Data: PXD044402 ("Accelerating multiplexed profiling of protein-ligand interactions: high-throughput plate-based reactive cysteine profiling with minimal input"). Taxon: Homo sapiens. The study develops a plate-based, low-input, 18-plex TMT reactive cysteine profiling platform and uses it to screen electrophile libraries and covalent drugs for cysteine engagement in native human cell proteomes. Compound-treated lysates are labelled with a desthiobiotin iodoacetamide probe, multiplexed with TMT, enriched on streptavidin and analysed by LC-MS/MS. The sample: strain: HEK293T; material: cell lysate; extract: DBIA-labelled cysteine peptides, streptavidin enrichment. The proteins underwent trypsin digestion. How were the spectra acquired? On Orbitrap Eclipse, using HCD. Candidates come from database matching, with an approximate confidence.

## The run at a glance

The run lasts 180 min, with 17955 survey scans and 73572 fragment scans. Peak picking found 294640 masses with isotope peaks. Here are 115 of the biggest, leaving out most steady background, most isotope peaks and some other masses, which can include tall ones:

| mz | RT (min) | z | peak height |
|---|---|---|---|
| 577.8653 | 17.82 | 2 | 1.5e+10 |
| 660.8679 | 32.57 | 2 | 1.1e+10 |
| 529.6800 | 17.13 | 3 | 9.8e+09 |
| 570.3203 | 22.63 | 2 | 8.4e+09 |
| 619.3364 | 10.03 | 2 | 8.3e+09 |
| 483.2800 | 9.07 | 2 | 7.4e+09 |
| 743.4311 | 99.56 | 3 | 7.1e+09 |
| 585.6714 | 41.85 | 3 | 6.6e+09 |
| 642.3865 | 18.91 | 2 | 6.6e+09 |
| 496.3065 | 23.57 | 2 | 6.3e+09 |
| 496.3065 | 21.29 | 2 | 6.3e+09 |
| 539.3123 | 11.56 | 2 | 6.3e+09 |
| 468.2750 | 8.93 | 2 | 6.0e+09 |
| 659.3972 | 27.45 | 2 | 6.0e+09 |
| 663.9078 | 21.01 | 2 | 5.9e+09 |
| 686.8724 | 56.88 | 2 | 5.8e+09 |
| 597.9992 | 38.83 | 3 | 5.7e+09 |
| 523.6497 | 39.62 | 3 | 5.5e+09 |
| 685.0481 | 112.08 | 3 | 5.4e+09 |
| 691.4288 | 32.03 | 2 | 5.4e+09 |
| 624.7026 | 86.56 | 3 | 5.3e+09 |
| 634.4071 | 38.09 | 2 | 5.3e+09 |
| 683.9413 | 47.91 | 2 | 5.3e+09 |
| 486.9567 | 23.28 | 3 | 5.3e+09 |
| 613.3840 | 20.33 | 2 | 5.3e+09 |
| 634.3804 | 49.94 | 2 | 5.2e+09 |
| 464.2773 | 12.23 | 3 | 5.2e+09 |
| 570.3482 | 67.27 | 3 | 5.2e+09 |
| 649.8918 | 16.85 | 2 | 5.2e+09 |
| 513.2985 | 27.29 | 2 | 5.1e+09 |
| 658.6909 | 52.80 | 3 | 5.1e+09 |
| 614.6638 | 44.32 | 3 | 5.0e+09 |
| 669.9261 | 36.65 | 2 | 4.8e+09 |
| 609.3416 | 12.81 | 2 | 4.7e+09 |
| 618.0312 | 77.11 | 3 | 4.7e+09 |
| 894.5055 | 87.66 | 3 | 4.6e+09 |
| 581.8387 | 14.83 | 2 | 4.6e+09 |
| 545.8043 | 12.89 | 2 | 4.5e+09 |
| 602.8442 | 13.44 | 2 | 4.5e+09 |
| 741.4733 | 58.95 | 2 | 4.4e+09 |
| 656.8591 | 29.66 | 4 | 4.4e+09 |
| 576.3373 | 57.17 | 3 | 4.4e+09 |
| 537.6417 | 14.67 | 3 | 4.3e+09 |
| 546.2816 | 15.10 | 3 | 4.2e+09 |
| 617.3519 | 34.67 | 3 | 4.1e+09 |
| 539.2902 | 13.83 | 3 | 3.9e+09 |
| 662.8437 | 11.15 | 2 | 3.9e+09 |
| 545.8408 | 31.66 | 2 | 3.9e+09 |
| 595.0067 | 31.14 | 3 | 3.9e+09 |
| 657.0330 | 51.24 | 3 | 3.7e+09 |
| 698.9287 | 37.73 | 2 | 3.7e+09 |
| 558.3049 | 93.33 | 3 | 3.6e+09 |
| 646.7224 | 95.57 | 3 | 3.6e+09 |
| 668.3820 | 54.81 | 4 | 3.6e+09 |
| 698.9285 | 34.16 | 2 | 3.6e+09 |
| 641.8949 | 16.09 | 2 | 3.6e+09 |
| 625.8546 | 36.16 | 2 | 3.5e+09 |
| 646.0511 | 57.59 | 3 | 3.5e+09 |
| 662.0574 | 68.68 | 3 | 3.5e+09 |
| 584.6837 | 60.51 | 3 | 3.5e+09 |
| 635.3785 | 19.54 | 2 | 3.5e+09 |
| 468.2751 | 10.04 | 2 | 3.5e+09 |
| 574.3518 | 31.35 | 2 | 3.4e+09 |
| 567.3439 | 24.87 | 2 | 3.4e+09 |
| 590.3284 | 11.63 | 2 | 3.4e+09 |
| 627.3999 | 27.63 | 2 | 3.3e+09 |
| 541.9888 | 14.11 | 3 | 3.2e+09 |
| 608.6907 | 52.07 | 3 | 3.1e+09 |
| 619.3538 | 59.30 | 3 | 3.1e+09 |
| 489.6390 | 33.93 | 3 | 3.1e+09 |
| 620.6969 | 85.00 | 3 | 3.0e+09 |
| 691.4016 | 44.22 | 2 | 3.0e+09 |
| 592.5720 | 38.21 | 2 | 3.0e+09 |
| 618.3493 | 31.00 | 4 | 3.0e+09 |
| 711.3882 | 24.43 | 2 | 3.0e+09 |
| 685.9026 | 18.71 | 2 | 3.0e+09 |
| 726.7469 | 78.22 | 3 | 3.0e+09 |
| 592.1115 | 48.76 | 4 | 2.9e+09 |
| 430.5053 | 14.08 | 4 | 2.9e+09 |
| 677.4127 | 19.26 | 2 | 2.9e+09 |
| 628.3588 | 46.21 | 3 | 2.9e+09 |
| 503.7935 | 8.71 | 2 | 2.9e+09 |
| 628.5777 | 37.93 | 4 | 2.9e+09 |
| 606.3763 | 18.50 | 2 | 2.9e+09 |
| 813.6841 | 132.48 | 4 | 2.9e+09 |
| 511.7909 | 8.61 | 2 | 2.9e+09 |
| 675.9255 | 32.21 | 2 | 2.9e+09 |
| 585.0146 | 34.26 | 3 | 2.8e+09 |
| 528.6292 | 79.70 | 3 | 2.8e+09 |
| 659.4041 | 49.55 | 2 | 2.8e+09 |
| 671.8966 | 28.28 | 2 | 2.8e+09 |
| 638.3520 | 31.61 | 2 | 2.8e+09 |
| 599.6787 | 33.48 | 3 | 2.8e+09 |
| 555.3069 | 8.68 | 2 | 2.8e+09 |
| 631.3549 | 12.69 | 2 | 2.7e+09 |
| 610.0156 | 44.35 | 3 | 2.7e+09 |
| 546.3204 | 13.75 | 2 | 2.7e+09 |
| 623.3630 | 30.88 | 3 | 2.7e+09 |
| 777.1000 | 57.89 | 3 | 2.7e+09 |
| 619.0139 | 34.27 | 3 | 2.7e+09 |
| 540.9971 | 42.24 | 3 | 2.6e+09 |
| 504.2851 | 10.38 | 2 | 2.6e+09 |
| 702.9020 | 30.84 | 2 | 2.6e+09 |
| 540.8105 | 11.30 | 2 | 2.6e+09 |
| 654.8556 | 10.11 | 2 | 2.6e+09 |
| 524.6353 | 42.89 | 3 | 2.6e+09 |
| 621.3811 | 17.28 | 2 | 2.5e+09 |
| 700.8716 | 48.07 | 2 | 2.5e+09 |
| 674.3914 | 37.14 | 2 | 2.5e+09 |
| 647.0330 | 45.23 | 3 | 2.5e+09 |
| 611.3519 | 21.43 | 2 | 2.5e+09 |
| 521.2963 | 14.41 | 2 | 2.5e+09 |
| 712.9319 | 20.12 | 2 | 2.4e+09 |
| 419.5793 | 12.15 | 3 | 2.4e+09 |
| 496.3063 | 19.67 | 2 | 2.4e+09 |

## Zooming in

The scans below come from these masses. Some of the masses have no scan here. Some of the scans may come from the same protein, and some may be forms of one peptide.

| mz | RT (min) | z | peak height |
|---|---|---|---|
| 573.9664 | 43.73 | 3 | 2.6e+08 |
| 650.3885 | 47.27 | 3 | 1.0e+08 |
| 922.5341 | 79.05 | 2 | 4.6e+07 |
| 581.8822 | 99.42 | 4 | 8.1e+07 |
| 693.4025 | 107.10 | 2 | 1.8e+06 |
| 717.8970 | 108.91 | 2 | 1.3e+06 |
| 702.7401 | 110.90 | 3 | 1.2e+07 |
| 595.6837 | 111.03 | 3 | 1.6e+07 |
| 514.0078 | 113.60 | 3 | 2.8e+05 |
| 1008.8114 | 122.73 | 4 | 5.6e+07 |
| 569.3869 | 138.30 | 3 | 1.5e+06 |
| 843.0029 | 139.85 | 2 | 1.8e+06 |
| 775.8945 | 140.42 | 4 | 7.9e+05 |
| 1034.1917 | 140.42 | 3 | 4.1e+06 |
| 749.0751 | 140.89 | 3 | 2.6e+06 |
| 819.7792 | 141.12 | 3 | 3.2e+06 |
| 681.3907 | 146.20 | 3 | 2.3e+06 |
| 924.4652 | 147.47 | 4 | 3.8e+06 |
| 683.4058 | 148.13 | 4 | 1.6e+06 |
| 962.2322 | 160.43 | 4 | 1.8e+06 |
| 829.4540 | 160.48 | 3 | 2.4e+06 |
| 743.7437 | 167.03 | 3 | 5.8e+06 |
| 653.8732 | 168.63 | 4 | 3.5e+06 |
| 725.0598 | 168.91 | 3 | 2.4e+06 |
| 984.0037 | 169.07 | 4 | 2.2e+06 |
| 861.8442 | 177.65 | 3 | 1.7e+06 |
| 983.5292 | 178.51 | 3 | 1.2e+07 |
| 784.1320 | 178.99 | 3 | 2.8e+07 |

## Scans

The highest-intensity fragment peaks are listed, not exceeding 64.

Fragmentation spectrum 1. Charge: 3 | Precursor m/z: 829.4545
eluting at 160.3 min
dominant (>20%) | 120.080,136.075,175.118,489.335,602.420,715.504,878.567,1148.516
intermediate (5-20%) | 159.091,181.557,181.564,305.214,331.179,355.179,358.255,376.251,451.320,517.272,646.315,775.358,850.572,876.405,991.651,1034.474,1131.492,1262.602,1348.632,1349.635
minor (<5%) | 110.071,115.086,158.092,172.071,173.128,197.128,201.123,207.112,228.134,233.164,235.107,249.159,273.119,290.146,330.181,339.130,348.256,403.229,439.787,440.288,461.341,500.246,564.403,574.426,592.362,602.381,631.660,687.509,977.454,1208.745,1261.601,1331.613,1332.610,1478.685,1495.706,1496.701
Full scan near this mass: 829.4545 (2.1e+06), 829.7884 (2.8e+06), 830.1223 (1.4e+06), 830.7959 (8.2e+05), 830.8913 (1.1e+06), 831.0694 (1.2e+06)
Best candidate: [TMTpro]-AILLYIFSINGTTEENLDR (confident, 99%)
Protein: Syntaxin-binding protein 3 (STXBP3, O00186)
Interpreted peaks: {"b4": 715.50, "b3": 602.42, "Imm-Y": 136.08, "b5": 878.57, "b2": 489.34, "y1": 175.12, "Imm-F": 120.08, "y10": 1148.52, "b1": 376.25, "y9": 1034.47, "y4": 517.27, "y7": 876.41, "y10-NH3": 1131.49, "y5": 646.32, "b6": 991.65, "y12 M+1": 1349.64, "y12": 1348.63, "a5": 850.57, "tag ion": 305.21, "y6": 775.36, "a4": 687.51, "y13 M+1": 1496.70, "internal SI-CO": 173.13, "y8": 977.45, "a3": 574.43, "y2-NH3": 273.12, "a2": 461.34, "a1": 348.26, "y4-NH3": 500.25, "y13": 1495.71, "y2": 290.15, "y12-NH3 M+1": 1332.61, "y11": 1261.60, "y3": 403.23, "y13-NH3": 1478.69, "internal FS-CO": 207.11, "y1-NH3": 158.09, "internal IN": 228.13, "internal SI": 201.12, "y12-NH3": 1331.61, "internal NG": 172.07, "internal FS": 235.11}

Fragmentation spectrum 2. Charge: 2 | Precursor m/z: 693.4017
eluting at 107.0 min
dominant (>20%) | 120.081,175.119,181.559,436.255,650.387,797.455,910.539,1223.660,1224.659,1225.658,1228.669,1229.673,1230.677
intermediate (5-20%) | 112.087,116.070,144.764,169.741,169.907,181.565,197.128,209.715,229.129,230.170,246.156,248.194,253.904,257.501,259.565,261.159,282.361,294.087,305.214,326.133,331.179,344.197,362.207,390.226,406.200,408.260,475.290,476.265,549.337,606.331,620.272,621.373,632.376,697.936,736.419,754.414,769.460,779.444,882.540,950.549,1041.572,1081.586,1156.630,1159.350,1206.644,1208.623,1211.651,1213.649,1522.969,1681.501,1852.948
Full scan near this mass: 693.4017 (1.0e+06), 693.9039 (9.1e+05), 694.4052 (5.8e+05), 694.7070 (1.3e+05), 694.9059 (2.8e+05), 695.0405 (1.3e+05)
Best candidate: [TMTpro]-MLTFIMVAR (confident, 99%)
Protein: Cullin-associated NEDD8-dissociated protein 2 (CAND2, O75155)
Interpreted peaks: {"b4": 797.46, "y1": 175.12, "b5": 910.54, "b3": 650.39, "Imm-F": 120.08, "b1": 436.26, "b3-H2O": 632.38, "y2": 246.16, "tag ion": 305.21, "y8": 950.55, "internal LTF-H2O": 344.20, "y2-NH3": 229.13, "a4": 769.46, "y6": 736.42, "b2": 549.34, "internal LTFI": 475.29, "y4": 476.27, "a5": 882.54, "b6": 1041.57, "b4-H2O": 779.44, "internal LTF": 362.21, "a1": 408.26, "Imm-R-NH3": 112.09}

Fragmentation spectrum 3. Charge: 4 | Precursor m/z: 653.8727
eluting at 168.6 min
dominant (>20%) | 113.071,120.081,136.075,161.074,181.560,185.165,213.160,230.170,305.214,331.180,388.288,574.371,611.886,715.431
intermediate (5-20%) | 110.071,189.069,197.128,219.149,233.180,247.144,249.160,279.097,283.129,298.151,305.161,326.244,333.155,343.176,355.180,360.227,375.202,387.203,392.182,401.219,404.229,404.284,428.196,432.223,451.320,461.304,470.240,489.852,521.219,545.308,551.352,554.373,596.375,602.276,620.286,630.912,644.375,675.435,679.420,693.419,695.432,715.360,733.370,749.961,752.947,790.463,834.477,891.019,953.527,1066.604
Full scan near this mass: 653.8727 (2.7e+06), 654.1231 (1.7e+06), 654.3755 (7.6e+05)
Best candidate: GMGGAFVLVLYDEIK[TMTpro]K[TMTpro]YT (confident, 99%)
Protein: ADP/ATP translocase 2 (SLC25A5, P05141)
Interpreted peaks: {"Imm-Y": 136.08, "Imm-F": 120.08, "tag ion": 305.21, "a2": 161.07, "y3": 715.43, "y4²⁺": 574.37, "b8": 733.37, "b7": 620.29, "b6": 521.22, "y2": 283.13, "y7²⁺": 752.95, "internal GGAF": 333.16, "y6²⁺": 695.43, "y9²⁺": 891.02, "b8-H2O": 715.36, "internal FVL": 360.23, "b2": 189.07, "y5²⁺": 630.91, "internal EIK[TMTpro]": 675.44, "y8²⁺": 834.48, "internal LYD": 392.18, "internal DEIK[TMTpro]": 790.46, "b7-H2O": 602.28, "internal GAFV": 375.20, "internal LVL": 326.24}

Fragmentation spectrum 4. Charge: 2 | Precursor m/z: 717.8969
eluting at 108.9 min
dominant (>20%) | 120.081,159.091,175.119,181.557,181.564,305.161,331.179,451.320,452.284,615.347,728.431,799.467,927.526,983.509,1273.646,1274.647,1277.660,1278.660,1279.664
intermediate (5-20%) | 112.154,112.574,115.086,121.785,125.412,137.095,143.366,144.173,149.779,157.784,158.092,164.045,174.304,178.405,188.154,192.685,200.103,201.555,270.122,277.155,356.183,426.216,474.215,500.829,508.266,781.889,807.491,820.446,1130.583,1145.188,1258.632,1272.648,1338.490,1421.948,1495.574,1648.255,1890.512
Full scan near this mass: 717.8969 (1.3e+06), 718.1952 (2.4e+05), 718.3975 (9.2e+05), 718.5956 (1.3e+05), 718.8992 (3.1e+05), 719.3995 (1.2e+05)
Best candidate: [TMTpro]-FYIAQWFR (confident, 99%)
Protein: Nipped-B-like protein (NIPBL, Q6KC79)
Interpreted peaks: {"y1": 175.12, "b2": 615.35, "b1": 452.28, "b4": 799.47, "b3": 728.43, "Imm-W": 159.09, "Imm-F": 120.08, "y2-NH3": 305.16, "b5": 927.53, "y7": 983.51, "y3": 508.27, "y6": 820.45, "y1-NH3": 158.09}

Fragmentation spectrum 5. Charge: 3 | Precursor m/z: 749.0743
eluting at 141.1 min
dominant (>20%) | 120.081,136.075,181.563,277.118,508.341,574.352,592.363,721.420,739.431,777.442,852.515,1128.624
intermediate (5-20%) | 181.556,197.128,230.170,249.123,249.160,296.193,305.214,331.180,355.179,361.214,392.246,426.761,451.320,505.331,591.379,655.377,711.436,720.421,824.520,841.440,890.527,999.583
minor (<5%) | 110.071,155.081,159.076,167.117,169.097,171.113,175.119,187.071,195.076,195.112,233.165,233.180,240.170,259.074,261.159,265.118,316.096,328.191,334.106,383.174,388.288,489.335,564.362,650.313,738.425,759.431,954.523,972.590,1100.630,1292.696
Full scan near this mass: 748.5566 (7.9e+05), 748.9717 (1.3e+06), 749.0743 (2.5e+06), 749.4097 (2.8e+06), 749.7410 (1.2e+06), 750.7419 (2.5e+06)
Best candidate: [TMTpro]-SLSFLFEYIGEM[Oxidation]GK[TMTpro] (confident, 99%)
Protein: Splicing factor 3B subunit 1 (SF3B1, O75533)
Interpreted peaks: {"b4": 739.43, "b5": 852.52, "Imm-F": 120.08, "y2": 508.34, "Imm-Y": 136.08, "y5-CH4SO": 777.44, "b3": 592.36, "b7": 1128.62, "b4-H2O": 721.42, "internal FE": 277.12, "b3-H2O": 574.35, "b6": 999.58, "y1": 451.32, "y3-CH4SO": 591.38, "y5": 841.44, "a4": 711.44, "b1": 392.25, "b2": 505.33, "tag ion": 305.21, "y3-CH4SO²⁺": 296.19, "a5": 824.52, "y3": 655.38, "y4-CH4SO": 720.42, "y6-CH4SO": 890.53, "internal FE-CO": 249.12, "y3²⁺": 328.19, "internal GE": 187.07, "a7": 1100.63, "a3": 564.36, "internal FL-CO": 233.17, "internal GEM[Oxidation]": 334.11, "internal FL": 261.16, "internal GE-CO": 159.08, "internal GEM[Oxidation]-H2O": 316.10, "y6": 954.52, "internal IG": 171.11}

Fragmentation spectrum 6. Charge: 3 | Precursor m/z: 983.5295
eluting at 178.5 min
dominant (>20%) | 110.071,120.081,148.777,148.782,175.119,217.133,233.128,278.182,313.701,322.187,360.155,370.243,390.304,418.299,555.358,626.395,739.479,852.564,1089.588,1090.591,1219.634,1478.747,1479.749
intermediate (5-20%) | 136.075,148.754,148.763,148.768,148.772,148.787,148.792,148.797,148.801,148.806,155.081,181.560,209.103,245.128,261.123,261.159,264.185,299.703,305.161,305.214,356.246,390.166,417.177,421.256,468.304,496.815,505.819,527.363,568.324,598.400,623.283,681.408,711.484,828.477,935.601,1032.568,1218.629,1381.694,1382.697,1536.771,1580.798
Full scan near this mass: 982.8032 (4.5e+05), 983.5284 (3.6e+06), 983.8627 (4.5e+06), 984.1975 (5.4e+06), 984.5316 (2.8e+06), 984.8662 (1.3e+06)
Best candidate: [TMTpro]-IHALITGPFDTPYEGGFFLFVFR (confident, 99%)
Protein: Ubiquitin-conjugating enzyme E2 Z (UBE2Z, Q9H832)
Interpreted peaks: {"b2²⁺": 278.18, "b1": 418.30, "b3": 626.40, "b3²⁺": 313.70, "b2": 555.36, "b4": 739.48, "y9 M+1": 1090.59, "y9": 1089.59, "b4²⁺": 370.24, "internal PY-CO": 233.13, "y12": 1478.75, "internal PFD": 360.16, "Imm-F": 120.08, "internal PF-CO": 217.13, "a1": 390.30, "b5": 852.56, "Imm-H": 110.07, "y1": 175.12, "y2": 322.19, "y10": 1218.63, "internal PY": 261.12, "internal GPFD": 417.18, "internal PYE": 390.17, "Imm-Y": 136.08, "a3": 598.40, "tag ion": 305.21, "internal GP": 155.08, "y4": 568.32, "a2": 527.36, "internal PF": 245.13, "y2-NH3": 305.16, "y11": 1381.69, "a4": 711.48, "y8": 1032.57, "y5": 681.41, "b6-H2O": 935.60, "b6-H2O²⁺": 468.30, "internal HA": 209.10, "b7²⁺": 505.82, "y6": 828.48, "b7-H2O²⁺": 496.82, "internal FL": 261.16, "y3": 421.26}

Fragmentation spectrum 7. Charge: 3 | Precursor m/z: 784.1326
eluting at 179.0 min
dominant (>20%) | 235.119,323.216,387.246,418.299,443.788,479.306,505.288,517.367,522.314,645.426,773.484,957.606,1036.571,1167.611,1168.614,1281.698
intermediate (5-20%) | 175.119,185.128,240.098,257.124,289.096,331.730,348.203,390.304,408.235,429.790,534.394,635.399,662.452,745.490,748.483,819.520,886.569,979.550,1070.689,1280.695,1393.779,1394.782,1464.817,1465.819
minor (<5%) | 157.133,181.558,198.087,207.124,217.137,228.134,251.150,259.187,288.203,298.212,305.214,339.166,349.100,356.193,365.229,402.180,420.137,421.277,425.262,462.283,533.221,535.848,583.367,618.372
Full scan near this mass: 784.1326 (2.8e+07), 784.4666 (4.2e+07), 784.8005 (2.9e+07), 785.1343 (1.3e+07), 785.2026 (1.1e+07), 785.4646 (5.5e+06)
Best candidate: [TMTpro]-IVQQIAILMGC[Carbamidomethyl]AILPHLR (confident, 99%)
Protein: Splicing factor 3B subunit 1 (SF3B1, O75533)
Interpreted peaks: {"b4": 773.48, "b2": 517.37, "b3": 645.43, "b1": 418.30, "y9": 1036.57, "y4": 522.31, "b6": 957.61, "y10 M+1": 1168.61, "y10": 1167.61, "y11 M+1": 1281.70, "y4-NH3": 505.29, "internal PH": 235.12, "y11": 1280.70, "b5": 886.57, "y5": 635.40, "y6": 748.48, "y7": 819.52, "y8": 979.55, "y12 M+1": 1394.78, "y1": 175.12, "a1": 390.30, "b7": 1070.69, "internal QQ": 257.12, "internal GC[Carbamidomethyl]A": 289.10, "y3-NH3": 408.24, "y12": 1393.78, "a4": 745.49, "internal LPH": 348.20, "y13": 1464.82, "internal IA": 185.13, "internal VQ": 228.13, "tag ion": 305.21, "y5-NH3": 618.37, "y2": 288.20, "internal GC[Carbamidomethyl]AI": 402.18, "internal VQQ": 356.19, "internal IA-CO": 157.13, "y3": 425.26, "internal MGC[Carbamidomethyl]": 349.10, "internal HL": 251.15, "internal PH-CO": 207.12, "internal MGC[Carbamidomethyl]A": 420.14, "internal IAI": 298.21}

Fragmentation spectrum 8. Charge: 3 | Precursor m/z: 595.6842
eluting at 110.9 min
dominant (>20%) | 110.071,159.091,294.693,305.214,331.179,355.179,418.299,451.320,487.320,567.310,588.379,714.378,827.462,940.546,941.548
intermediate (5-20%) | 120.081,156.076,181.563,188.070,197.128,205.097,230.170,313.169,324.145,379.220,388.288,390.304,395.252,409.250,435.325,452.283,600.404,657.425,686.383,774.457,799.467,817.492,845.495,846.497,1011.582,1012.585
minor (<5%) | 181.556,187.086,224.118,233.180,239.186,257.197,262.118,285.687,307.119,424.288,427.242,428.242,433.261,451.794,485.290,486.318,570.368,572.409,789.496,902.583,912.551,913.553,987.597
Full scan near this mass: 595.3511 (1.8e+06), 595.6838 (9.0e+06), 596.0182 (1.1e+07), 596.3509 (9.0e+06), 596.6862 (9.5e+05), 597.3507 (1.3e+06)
Best candidate: [TMTpro]-FDFLLAWHK[TMTpro] (confident, 99%)
Protein: Ribonuclease P protein subunit p40 (RPP40, O75818)
Interpreted peaks: {"b3": 714.38, "b2": 567.31, "Imm-W": 159.09, "y1": 451.32, "b4": 827.46, "y2": 588.38, "Imm-H": 110.07, "y2²⁺": 294.69, "y5-NH3": 941.55, "b5": 940.55, "tag ion": 305.21, "Imm-F": 120.08, "a3": 686.38, "b6": 1011.58, "a4": 799.47, "y3": 774.46, "b1": 452.28, "internal WH": 324.15, "y4": 845.50, "y3-NH3²⁺": 379.22, "a5 M+1": 913.55, "a1": 424.29, "a5": 912.55, "y2-H2O": 570.37}

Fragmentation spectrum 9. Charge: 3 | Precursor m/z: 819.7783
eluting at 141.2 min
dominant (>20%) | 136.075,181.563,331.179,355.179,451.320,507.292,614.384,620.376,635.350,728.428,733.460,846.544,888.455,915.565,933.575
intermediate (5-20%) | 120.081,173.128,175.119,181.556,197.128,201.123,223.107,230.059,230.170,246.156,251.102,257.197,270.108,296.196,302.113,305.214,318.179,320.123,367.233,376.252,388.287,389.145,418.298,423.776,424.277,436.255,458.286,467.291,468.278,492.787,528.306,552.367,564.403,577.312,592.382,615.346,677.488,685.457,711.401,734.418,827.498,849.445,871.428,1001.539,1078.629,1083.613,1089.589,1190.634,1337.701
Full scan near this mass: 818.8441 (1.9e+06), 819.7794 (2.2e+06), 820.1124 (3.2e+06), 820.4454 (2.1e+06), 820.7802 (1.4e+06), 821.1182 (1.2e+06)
Best candidate: [TMTpro]-MAILLSYC[Carbamidomethyl]SILC[Carbamidomethyl]NYK[TMTpro] (confident, 99%)
Protein: Androgen-induced gene 1 protein (AIG1, Q9NVV5)
Interpreted peaks: {"b4": 733.46, "b3": 620.38, "y1": 451.32, "b2": 507.29, "Imm-Y": 136.08, "b6-H2O": 915.57, "b5": 846.54, "y3": 728.43, "y2": 614.38, "b6": 933.58, "y4": 888.46, "b1": 436.26, "tag ion": 305.21, "internal SY-CO": 223.11, "y5": 1001.54, "a3": 592.38, "internal SY": 251.10, "internal LS": 201.12, "b7-H2O": 1078.63, "y4-NH3": 871.43, "internal LS-CO": 173.13, "y3-NH3": 711.40}

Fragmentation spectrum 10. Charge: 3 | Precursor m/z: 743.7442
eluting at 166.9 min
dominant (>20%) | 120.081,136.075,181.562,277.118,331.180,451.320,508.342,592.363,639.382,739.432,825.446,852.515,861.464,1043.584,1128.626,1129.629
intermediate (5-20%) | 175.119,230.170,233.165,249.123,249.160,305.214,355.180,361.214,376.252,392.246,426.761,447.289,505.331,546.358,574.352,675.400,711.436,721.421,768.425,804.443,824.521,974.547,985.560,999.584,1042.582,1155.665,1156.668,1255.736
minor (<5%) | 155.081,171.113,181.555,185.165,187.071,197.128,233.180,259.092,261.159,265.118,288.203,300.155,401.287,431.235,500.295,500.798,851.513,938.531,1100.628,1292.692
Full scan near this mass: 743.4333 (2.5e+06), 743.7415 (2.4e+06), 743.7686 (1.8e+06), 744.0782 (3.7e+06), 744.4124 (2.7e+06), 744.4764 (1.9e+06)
Compared with scan 5, the neutral mass is about 15.99 Da lighter. The peaks in common include scan 5's b2, b3, b4, b5, b6, b7, y1 and y2. Shifted by that mass: scan 5's y3 to 639.38, y5 to 825.45, y6 to 938.53.
Best candidate: [TMTpro]-SLSFLFEYIGEMGK[TMTpro] (confident, 99%)
Protein: Splicing factor 3B subunit 1 (SF3B1, O75533)
Interpreted peaks: {"b4": 739.43, "b5": 852.52, "Imm-F": 120.08, "y2": 508.34, "Imm-Y": 136.08, "b7 M+1": 1129.63, "b7": 1128.63, "y5": 825.45, "b3": 592.36, "y3": 639.38, "internal FE": 277.12, "y1": 451.32, "b6": 999.58, "b3-H2O": 574.35, "b4-H2O": 721.42, "a4": 711.44, "b2": 505.33, "tag ion": 305.21, "b1": 392.25, "y4": 768.43, "a5": 824.52, "internal FE-CO": 249.12, "internal FL-CO": 233.17, "y6": 938.53, "internal FL": 261.16, "internal IGE": 300.16, "internal GE": 187.07, "a7": 1100.63, "internal IG": 171.11}

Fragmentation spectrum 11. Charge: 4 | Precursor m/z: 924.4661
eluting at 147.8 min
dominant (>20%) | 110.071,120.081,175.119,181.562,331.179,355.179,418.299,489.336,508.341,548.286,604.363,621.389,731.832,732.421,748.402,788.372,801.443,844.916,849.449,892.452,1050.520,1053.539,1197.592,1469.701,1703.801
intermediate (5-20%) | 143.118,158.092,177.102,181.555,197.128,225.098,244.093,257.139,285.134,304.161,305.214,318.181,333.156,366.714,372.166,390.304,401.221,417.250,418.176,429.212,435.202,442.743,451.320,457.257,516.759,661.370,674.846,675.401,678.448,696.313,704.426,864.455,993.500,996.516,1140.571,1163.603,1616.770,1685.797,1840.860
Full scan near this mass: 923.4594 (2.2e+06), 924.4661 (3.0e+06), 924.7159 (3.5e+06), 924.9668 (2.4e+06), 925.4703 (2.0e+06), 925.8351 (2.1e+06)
Best candidate: [TMTpro]-LADQC[Carbamidomethyl]TGLQGFLVFHSFGGGTGSGFTSLLMER (confident, 99%)
Protein: Tubulin alpha-1A chain (TUBA1A, Q71U36) (or a close relative)
Interpreted peaks: {"b3": 604.36, "b2": 489.34, "b1": 418.30, "b4": 732.42, "b7": 1050.52, "Imm-F": 120.08, "y7": 849.45, "y1": 175.12, "y6": 748.40, "Imm-H": 110.07, "y9": 1053.54, "y17": 1703.80, "y4": 548.29, "b5": 892.45, "y11": 1197.59, "y15": 1469.70, "tag ion": 305.21, "y3": 435.20, "internal FH": 285.13, "internal GFL": 318.18, "y10": 1140.57, "y8": 996.52, "y16": 1616.77, "y5": 661.37, "a1": 390.30, "internal QGF": 333.16, "internal HS": 225.10, "y2": 304.16, "b8": 1163.60, "b6": 993.50, "a4": 704.43, "internal FHS": 372.17, "y18": 1840.86, "internal DQ": 244.09, "y3-NH3": 418.18, "internal FH-CO": 257.14, "y1-NH3": 158.09, "a5": 864.46, "internal GFLV": 417.25, "y17-H2O": 1685.80}

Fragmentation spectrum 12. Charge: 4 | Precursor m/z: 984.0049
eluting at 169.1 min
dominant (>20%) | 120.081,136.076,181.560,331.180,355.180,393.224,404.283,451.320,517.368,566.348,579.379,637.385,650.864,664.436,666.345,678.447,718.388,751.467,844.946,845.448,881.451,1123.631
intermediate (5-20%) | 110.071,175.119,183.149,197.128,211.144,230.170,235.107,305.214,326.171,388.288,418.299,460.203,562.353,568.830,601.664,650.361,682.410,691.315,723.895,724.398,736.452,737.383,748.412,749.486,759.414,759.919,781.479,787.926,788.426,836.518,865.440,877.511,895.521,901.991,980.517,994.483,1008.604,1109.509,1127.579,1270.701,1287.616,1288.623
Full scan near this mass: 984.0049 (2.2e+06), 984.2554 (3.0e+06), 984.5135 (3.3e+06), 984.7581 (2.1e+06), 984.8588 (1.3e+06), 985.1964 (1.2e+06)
Best candidate: [TMTpro]-RTQFWLYFAGNLASGGAAGATSLC[Carbamidomethyl]FVYPLDFAR selected as M+1 (probable, 85%) / [TMTpro]-RTQFWLYFAGN[Deamidated]LASGGAAGATSLC[Carbamidomethyl]FVYPLDFAR (unlikely, 5%)
The 1 Da shift has two readings: isotope or deamidation.
Protein: ADP/ATP translocase 2 (SLC25A5, P05141)
Interpreted peaks under the best match: {"Imm-F": 120.08, "b11²⁺ M+1": 845.45, "y6": 718.39, "b11²⁺": 844.95, "y7": 881.45, "y3": 393.22, "Imm-Y": 136.08, "b7²⁺ M+1": 650.86, "b8²⁺ M+1": 724.40, "y1": 175.12, "tag ion": 305.21, "b10²⁺ M+1": 788.43, "b7²⁺": 650.36, "b10²⁺": 787.93, "b6²⁺": 568.83, "b8²⁺": 723.90, "y10 M+1": 1288.62, "y9": 1127.58, "b9²⁺ M+1": 759.92, "y10": 1287.62, "y8": 980.52, "internal PLD": 326.17, "b9²⁺": 759.41}

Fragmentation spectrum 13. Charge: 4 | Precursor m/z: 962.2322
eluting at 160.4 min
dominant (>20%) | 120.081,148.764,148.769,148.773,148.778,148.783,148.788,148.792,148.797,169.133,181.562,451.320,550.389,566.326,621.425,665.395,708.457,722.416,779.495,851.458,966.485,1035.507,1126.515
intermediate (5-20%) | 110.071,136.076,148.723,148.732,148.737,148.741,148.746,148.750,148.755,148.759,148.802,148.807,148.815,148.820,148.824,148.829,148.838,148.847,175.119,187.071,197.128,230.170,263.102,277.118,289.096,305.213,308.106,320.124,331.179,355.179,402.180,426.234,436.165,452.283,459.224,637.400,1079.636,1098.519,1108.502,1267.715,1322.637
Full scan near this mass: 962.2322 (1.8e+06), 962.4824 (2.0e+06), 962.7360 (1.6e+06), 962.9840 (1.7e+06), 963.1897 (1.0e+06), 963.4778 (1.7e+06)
Best candidate: [TMTpro]-FNVGEDC[Carbamidomethyl]PVFDGLFEFC[Carbamidomethyl]QLSTGGSVASAVK[TMTpro] (confident, 99%)
Protein: Histone deacetylase 1 (HDAC1, Q13547)
Interpreted peaks: {"y1": 451.32, "b7": 1126.52, "y2": 550.39, "b3": 665.40, "b6": 966.49, "Imm-F": 120.08, "y5": 779.50, "y4": 708.46, "b2": 566.33, "internal PV-CO": 169.13, "y3": 621.43, "b5": 851.46, "b4": 722.42, "b1": 452.28, "a7": 1098.52, "internal PV": 197.13, "internal C[Carbamidomethyl]Q": 289.10, "internal FE": 277.12, "internal PVFD": 459.22, "b9": 1322.64, "internal FDG": 320.12, "a3": 637.40, "internal GE": 187.07, "internal FC[Carbamidomethyl]Q": 436.17, "internal FC[Carbamidomethyl]": 308.11, "internal FD": 263.10, "y9": 1079.64, "b7-H2O": 1108.50, "y11": 1267.72, "internal C[Carbamidomethyl]QL": 402.18, "tag ion": 305.21}

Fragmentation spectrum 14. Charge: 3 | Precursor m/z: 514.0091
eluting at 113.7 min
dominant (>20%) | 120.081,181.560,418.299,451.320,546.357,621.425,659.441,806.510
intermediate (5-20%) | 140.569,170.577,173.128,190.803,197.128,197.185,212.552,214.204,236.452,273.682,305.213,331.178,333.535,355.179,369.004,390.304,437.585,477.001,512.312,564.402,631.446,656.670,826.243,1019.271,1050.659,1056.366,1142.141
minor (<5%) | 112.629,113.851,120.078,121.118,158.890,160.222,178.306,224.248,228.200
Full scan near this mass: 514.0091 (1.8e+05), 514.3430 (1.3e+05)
Best candidate: [TMTpro]-IQLFIGLK[TMTpro] (confident, 99%)
Protein: BLOC-2 complex member HPS3 (HPS3, Q969F9)
Interpreted peaks: {"b2": 546.36, "b3": 659.44, "Imm-F": 120.08, "y1": 451.32, "y3": 621.43, "b1": 418.30, "b4": 806.51, "a3": 631.45, "y2": 564.40, "tag ion": 305.21, "a1": 390.30}

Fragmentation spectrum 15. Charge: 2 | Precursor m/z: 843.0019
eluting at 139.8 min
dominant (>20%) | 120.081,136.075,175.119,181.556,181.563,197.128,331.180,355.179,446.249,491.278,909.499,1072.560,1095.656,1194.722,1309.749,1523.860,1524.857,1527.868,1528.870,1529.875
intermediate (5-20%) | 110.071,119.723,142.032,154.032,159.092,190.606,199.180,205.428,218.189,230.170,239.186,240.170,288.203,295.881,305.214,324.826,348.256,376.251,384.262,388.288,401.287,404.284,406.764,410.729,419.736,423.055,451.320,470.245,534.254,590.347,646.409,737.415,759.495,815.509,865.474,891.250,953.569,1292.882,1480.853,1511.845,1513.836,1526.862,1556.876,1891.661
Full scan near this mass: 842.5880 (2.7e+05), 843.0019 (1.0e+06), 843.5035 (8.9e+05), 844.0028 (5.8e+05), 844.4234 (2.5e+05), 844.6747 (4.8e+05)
Best candidate: [TMTpro]-ADVFTAYIVLLR (confident, 99%)
Protein: Cullin-associated NEDD8-dissociated protein 2 (CAND2, O75155)
Interpreted peaks: {"y10": 1194.72, "y1": 175.12, "b6": 909.50, "Imm-F": 120.08, "b2": 491.28, "Imm-Y": 136.08, "y11": 1309.75, "y9": 1095.66, "b7": 1072.56, "b4": 737.42, "tag ion": 305.21, "b3": 590.35, "y3": 401.29, "b1": 376.25, "a1": 348.26, "y3-NH3": 384.26, "y2": 288.20}

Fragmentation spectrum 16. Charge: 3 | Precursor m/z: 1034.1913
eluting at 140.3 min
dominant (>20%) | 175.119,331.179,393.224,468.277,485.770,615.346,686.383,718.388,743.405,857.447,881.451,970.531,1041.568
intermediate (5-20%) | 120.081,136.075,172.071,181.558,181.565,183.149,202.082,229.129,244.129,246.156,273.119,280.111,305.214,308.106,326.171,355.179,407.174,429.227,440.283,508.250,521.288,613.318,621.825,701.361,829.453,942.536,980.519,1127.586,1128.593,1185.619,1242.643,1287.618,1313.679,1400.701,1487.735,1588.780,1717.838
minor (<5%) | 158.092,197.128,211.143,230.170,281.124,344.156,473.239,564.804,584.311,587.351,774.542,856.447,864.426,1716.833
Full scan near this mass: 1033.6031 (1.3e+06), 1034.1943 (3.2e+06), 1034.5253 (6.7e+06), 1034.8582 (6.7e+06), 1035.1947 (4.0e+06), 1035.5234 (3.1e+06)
Best candidate: [TMTpro]-YFAGNLASGGAAGATSLC[Carbamidomethyl]FVYPLDFAR (confident, 99%)
Protein: ADP/ATP translocase 2 (SLC25A5, P05141) (or a close relative)
Interpreted peaks: {"b5": 857.45, "y3": 393.22, "y6": 718.39, "y7": 881.45, "b6": 970.53, "b2": 615.35, "b3": 686.38, "b1": 468.28, "b7": 1041.57, "y1": 175.12, "b4": 743.41, "y10": 1287.62, "y8": 980.52, "internal PLD": 326.17, "b8": 1128.59, "y9": 1127.59, "a1": 440.28, "internal C[Carbamidomethyl]F-CO": 280.11, "a5": 829.45, "Imm-F": 120.08, "internal C[Carbamidomethyl]F": 308.11, "internal C[Carbamidomethyl]FV": 407.17, "y6-NH3": 701.36, "y11": 1400.70, "y4": 508.25, "y13": 1588.78, "internal ASGG": 273.12, "y12": 1487.74, "b10": 1242.64, "a6": 942.54, "b11": 1313.68, "internal SGG": 202.08, "Imm-Y": 136.08, "tag ion": 305.21, "y2-NH3": 229.13, "internal GN": 172.07, "y15 M+1": 1717.84, "internal PL-CO": 183.15, "y2": 246.16, "b9": 1185.62, "y1-NH3": 158.09, "y7-NH3": 864.43, "y15": 1716.83, "internal PLDF": 473.24, "a2": 587.35, "internal PL": 211.14}

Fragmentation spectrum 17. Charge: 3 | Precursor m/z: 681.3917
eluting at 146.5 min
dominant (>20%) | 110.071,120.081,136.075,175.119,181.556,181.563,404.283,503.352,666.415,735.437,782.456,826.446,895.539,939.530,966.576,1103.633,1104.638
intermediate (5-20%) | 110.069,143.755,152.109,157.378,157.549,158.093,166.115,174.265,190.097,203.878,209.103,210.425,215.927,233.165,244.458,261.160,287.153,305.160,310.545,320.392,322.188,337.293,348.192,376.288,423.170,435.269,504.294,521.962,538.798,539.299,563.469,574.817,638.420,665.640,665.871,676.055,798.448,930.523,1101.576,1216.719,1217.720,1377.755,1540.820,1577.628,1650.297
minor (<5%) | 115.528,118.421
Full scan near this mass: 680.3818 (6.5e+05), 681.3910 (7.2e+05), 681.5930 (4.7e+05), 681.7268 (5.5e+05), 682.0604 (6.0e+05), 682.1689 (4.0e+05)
Best candidate: [TMTpro]-VVYC[Carbamidomethyl]IHALSLFLFR (confident, 99%)
Protein: Ras GTPase-activating-like protein IQGAP3 (IQGAP3, Q86VI3)
Interpreted peaks: {"Imm-H": 110.07, "b2": 503.35, "y8": 966.58, "b3": 666.42, "b4": 826.45, "b1": 404.28, "y7": 895.54, "y9": 1103.63, "y1": 175.12, "b5": 939.53, "Imm-Y": 136.08, "y6": 782.46, "Imm-F": 120.08, "y2-NH3": 305.16, "internal HA": 209.10, "y2": 322.19, "internal LF": 261.16, "a4": 798.45, "a3": 638.42, "y10 M+1": 1217.72, "internal SLF": 348.19, "y10": 1216.72, "a1": 376.29, "internal LF-CO": 233.17, "b6²⁺": 538.80, "y3": 435.27, "internal VYC[Carbamidomethyl]": 423.17, "y1-NH3": 158.09}

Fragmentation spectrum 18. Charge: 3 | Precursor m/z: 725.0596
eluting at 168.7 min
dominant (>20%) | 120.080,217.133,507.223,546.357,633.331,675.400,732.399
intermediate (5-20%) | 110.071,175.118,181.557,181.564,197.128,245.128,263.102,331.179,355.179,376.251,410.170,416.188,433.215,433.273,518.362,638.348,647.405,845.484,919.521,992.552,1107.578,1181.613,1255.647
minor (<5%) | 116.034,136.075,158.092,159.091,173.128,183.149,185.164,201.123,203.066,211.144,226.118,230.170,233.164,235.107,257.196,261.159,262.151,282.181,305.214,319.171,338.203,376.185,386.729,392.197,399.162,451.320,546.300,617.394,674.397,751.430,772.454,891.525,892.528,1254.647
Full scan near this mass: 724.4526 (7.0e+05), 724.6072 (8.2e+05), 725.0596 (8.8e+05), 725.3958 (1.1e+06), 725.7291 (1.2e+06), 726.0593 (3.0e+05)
Best candidate: [TMTpro]-AGLEPFFDFIVSINGSR (confident, 99%)
Protein: Golgi reassembly-stacking protein 2 (GORASP2, Q9H8Y8)
Interpreted peaks: {"b4": 675.40, "Imm-F": 120.08, "y7": 732.40, "y6": 633.33, "b3": 546.36, "internal PFFD": 507.22, "b2": 433.27, "y8": 845.48, "y2-NH3": 245.13, "y9": 992.55, "b6": 919.52, "b8": 1181.61, "a3": 518.36, "y10": 1107.58, "b1": 376.25, "y4": 433.22, "y1": 175.12, "internal FFD": 410.17, "y4-NH3": 416.19, "a4": 647.41, "internal FD": 263.10, "y5": 546.30, "internal FI-CO": 233.16, "y11": 1254.65, "tag ion": 305.21, "internal FD-CO": 235.11, "a6 M+1": 892.53, "a6": 891.53, "y3": 319.17, "b5": 772.45, "internal SI": 201.12, "internal PFF": 392.20, "internal SI-CO": 173.13, "internal FI": 261.16, "y1-NH3": 158.09, "y2": 262.15, "internal DFI": 376.19}

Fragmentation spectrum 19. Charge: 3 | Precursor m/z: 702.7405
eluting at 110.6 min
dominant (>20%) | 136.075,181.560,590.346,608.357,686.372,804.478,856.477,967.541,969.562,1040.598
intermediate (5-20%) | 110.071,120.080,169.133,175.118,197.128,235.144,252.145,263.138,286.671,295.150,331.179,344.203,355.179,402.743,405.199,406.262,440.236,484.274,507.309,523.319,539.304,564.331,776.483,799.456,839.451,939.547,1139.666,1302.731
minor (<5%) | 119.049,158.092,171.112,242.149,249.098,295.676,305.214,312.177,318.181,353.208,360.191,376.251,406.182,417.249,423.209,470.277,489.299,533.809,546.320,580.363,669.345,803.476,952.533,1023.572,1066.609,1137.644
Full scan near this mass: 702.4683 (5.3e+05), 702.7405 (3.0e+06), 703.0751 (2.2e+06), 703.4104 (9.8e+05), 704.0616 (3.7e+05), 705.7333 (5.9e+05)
Best candidate: [TMTpro]-TTTPVYVALGIFVQHR (confident, 99%)
Protein: 5'-AMP-activated protein kinase subunit gamma-1 (PRKAG1, P54619)
Interpreted peaks: {"b5": 804.48, "Imm-Y": 136.08, "y7": 856.48, "b3": 608.36, "b3-H2O": 590.35, "b6": 967.54, "y9": 1040.60, "y8": 969.56, "y5": 686.37, "y1": 175.12, "a5": 776.48, "y10": 1139.67, "y4": 539.30, "y6": 799.46, "Imm-H": 110.07, "internal PV": 197.13, "y3": 440.24, "y11": 1302.73, "internal PV-CO": 169.13, "b2": 507.31, "b1": 406.26, "internal VY-CO": 235.14, "y2-NH3": 295.15, "internal VY": 263.14, "a6": 939.55, "y7-NH3": 839.45, "Imm-F": 120.08, "y2": 312.18, "b2-H2O": 489.30, "internal GIF": 318.18, "b7": 1066.61, "a3": 580.36, "tag ion": 305.21, "internal VA": 171.11, "y3-NH3": 423.21, "internal GIFV": 417.25, "y5-NH3": 669.35, "y1-NH3": 158.09, "y8-NH3": 952.53, "b8": 1137.64, "y9-NH3": 1023.57, "internal PVY": 360.19, "internal ALG": 242.15}

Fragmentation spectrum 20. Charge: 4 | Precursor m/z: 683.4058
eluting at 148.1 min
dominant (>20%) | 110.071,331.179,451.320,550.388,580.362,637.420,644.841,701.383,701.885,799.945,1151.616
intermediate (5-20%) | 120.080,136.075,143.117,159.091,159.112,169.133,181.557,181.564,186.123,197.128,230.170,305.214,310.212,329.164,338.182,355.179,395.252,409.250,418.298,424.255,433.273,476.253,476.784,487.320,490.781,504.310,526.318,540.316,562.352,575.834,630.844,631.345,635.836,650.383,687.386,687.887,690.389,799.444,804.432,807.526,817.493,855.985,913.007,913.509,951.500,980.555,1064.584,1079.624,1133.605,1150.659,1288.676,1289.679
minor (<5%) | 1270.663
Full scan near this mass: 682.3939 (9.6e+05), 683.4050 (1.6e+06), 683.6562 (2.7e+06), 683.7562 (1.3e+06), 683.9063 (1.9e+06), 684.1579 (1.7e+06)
Best candidate: [TMTpro]-QAWNFLSHLPVINVGISVK[TMTpro] (confident, 99%)
Protein: Activating signal cointegrator 1 complex subunit 3 (ASCC3, Q8N3C0)
Interpreted peaks: {"y1": 451.32, "y3": 637.42, "b9²⁺ M+1": 701.89, "b9²⁺": 701.38, "b11²⁺ M+1": 799.95, "b8²⁺": 644.84, "Imm-H": 110.07, "b7": 1151.62, "y2": 550.39, "b8-H2O²⁺": 635.84, "b4": 804.43, "b11²⁺": 799.44, "b5": 951.50, "Imm-F": 120.08, "b2": 504.31, "internal PV": 197.13, "b7-H2O": 1133.61, "b13²⁺ M+1": 913.51, "b6": 1064.58, "b1": 433.27, "b3": 690.39, "tag ion": 305.21, "y5": 807.53, "internal PVIN": 424.26, "internal PV-CO": 169.13, "b12²⁺": 855.99, "Imm-W": 159.09, "b13²⁺": 913.01, "y3-H2O²⁺": 310.21, "internal LSH": 338.18, "b8 M+1": 1289.68, "b8": 1288.68, "b8-H2O": 1270.66}

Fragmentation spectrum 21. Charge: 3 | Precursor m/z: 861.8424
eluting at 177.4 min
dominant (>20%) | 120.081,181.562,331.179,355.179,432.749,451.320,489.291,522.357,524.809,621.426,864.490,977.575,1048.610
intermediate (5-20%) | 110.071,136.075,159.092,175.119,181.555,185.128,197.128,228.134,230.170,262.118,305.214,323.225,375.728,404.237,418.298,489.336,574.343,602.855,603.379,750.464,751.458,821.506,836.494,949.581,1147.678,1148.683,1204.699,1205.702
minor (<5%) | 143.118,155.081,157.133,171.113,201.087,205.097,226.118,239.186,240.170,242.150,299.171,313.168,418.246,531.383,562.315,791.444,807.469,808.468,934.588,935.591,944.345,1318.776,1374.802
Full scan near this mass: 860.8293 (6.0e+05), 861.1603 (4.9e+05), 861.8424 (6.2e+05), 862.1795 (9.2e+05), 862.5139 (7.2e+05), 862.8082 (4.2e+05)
Best candidate: [TMTpro]-LANFGGLAVGLGFGALAEVAK[TMTpro] (confident, 99%)
Protein: Atypical kinase COQ8A, mitochondrial (COQ8A, Q8NI60)
Interpreted peaks: {"b6": 864.49, "y2": 522.36, "b8": 1048.61, "y1": 451.32, "b7": 977.58, "y3": 621.43, "Imm-F": 120.08, "y5": 821.51, "b9 M+1": 1148.68, "y4": 750.46, "b1": 418.30, "b9": 1147.68, "b3": 603.38, "b2": 489.34, "b10 M+1": 1205.70, "b10": 1204.70, "internal GGL": 228.13, "a7": 949.58, "internal LA": 185.13, "internal NF": 262.12, "a6": 836.49, "tag ion": 305.21, "b5 M+1": 808.47, "b5": 807.47, "internal GGLA": 299.17, "y6 M+1": 935.59, "internal GL": 171.11, "y6": 934.59, "b12": 1374.80, "internal FG": 205.10, "internal GLA": 242.15, "internal LA-CO": 157.13, "internal GL-CO": 143.12, "internal AE": 201.09}

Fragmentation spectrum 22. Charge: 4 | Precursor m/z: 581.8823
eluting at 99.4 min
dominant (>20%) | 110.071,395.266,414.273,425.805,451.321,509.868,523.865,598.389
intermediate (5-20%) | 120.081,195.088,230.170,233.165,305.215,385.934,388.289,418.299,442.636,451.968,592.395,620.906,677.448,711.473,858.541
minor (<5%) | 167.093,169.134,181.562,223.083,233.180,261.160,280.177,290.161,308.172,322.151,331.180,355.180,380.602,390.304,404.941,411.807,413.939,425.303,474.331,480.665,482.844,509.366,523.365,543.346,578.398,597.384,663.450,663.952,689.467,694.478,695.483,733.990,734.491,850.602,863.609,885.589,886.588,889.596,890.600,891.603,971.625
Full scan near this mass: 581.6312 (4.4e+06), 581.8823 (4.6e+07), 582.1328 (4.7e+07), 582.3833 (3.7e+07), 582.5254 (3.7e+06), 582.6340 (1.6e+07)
Best candidate: [TMTpro]-LK[TMTpro]PVHGLIFLFK[TMTpro] (confident, 99%)
Protein: Ubiquitin carboxyl-terminal hydrolase isozyme L5 (UCHL5, Q9Y5K5)
Interpreted peaks: {"b4²⁺": 523.87, "b6³⁺": 414.27, "b2²⁺": 425.81, "Imm-H": 110.07, "y2": 598.39, "y1": 451.32, "b5³⁺": 395.27, "b6²⁺": 620.91, "Imm-F": 120.08, "y3": 711.47, "y4": 858.54, "internal HG": 195.09, "b7³⁺": 451.97, "b5²⁺": 592.40, "tag ion": 305.22, "internal IF-CO": 233.17, "b1": 418.30, "b7²⁺": 677.45, "b3²⁺": 474.33, "internal IF": 261.16, "b2": 850.60, "internal HGL": 308.17, "a1": 390.30, "y5": 971.63, "b8²⁺ M+1": 734.49, "internal HG-CO": 167.09, "b8²⁺": 733.99}

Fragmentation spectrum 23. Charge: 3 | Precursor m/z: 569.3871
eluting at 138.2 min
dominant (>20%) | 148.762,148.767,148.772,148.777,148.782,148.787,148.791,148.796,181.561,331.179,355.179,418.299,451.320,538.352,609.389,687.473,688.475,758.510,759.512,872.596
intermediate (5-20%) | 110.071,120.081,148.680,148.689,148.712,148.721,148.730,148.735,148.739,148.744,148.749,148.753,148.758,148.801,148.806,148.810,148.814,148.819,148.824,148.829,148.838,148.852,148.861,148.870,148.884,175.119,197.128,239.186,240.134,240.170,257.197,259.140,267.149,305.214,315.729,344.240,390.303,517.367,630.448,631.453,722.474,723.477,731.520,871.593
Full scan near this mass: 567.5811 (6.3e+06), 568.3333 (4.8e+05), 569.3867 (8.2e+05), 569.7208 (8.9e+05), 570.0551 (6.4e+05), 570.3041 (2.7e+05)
Best candidate: [TMTpro]-IVLGAILLASK[TMTpro] (confident, 99%)
Protein: Cyclin-Y (CCNY, Q8ND76) (or a close relative)
Interpreted peaks: {"b5": 758.51, "b4": 687.47, "y2": 538.35, "y1": 451.32, "y3": 609.39, "b1": 418.30, "b6": 871.59, "b2": 517.37, "tag ion": 305.21, "a1": 390.30, "b3": 630.45, "y4": 722.47}

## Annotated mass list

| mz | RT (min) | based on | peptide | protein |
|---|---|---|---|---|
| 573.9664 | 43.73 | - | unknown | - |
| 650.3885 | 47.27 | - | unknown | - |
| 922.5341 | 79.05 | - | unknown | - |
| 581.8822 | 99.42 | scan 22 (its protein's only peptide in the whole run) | [TMTpro]-LK[TMTpro]PVHGLIFLFK[TMTpro] | UCHL5 (rests on one peptide) |
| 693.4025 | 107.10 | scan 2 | [TMTpro]-MLTFIMVAR | CAND2 |
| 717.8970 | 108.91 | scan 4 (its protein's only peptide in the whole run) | [TMTpro]-FYIAQWFR | NIPBL (rests on one peptide) |
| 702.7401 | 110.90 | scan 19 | [TMTpro]-TTTPVYVALGIFVQHR | PRKAG1 |
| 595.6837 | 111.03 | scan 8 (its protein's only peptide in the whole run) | [TMTpro]-FDFLLAWHK[TMTpro] | RPP40 (rests on one peptide) |
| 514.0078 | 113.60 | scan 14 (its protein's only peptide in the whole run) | [TMTpro]-IQLFIGLK[TMTpro] | HPS3 (rests on one peptide) |
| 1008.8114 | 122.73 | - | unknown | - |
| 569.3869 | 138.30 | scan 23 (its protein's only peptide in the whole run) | [TMTpro]-IVLGAILLASK[TMTpro] | CCNY (or a close relative) (rests on one peptide) |
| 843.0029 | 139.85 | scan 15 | [TMTpro]-ADVFTAYIVLLR | CAND2 |
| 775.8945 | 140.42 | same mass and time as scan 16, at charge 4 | [TMTpro]-YFAGNLASGGAAGATSLC[Carbamidomethyl]FVYPLDFAR | SLC25A5 (or a close relative) |
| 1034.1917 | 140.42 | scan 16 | [TMTpro]-YFAGNLASGGAAGATSLC[Carbamidomethyl]FVYPLDFAR | SLC25A5 (or a close relative) |
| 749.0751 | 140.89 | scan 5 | [TMTpro]-SLSFLFEYIGEM[Oxidation]GK[TMTpro] | SF3B1 |
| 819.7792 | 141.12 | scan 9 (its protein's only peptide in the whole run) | [TMTpro]-MAILLSYC[Carbamidomethyl]SILC[Carbamidomethyl]NYK[TMTpro] | AIG1 (rests on one peptide) |
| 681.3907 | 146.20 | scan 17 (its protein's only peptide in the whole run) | [TMTpro]-VVYC[Carbamidomethyl]IHALSLFLFR | IQGAP3 (rests on one peptide) |
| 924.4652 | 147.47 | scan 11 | [TMTpro]-LADQC[Carbamidomethyl]TGLQGFLVFHSFGGGTGSGFTSLLMER | TUBA1A (or a close relative) |
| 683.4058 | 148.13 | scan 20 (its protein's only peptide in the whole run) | [TMTpro]-QAWNFLSHLPVINVGISVK[TMTpro] | ASCC3 (rests on one peptide) |
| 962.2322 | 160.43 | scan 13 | [TMTpro]-FNVGEDC[Carbamidomethyl]PVFDGLFEFC[Carbamidomethyl]QLSTGGSVASAVK[TMTpro] | HDAC1 |
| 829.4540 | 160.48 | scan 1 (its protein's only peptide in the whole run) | [TMTpro]-AILLYIFSINGTTEENLDR | STXBP3 (rests on one peptide) |
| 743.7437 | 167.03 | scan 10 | [TMTpro]-SLSFLFEYIGEMGK[TMTpro] | SF3B1 |
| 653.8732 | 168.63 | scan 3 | GMGGAFVLVLYDEIK[TMTpro]K[TMTpro]YT | SLC25A5 |
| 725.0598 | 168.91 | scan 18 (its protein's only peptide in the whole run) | [TMTpro]-AGLEPFFDFIVSINGSR | GORASP2 (rests on one peptide) |
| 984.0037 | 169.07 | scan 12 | [TMTpro]-RTQFWLYFAGNLASGGAAGATSLC[Carbamidomethyl]FVYPLDFAR selected as M+1 | SLC25A5 |
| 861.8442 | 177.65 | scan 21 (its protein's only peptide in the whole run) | [TMTpro]-LANFGGLAVGLGFGALAEVAK[TMTpro] | COQ8A (rests on one peptide) |
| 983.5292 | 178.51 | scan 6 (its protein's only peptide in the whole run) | [TMTpro]-IHALITGPFDTPYEGGFFLFVFR | UBE2Z (rests on one peptide) |
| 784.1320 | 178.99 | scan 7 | [TMTpro]-IVQQIAILMGC[Carbamidomethyl]AILPHLR | SF3B1 |

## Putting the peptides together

- Scans 2 and 15: 2 peptides of Cullin-associated NEDD8-dissociated protein 2 (CAND2, O75155). These scans cover residues 394-405 and 1126-1134 of its 1236 residues.
- Scans 3, 12 and 16: 3 peptides of ADP/ATP translocase 2 (SLC25A5, P05141). These scans cover residues 106-138 and 281-298 of its 298 residues. 1 of the peptides could also come from a close relative.
- Scans 5, 7 and 10: 2 peptides of Splicing factor 3B subunit 1 (SF3B1, O75533). These scans cover residues 667-684 and 1150-1163 of its 1304 residues.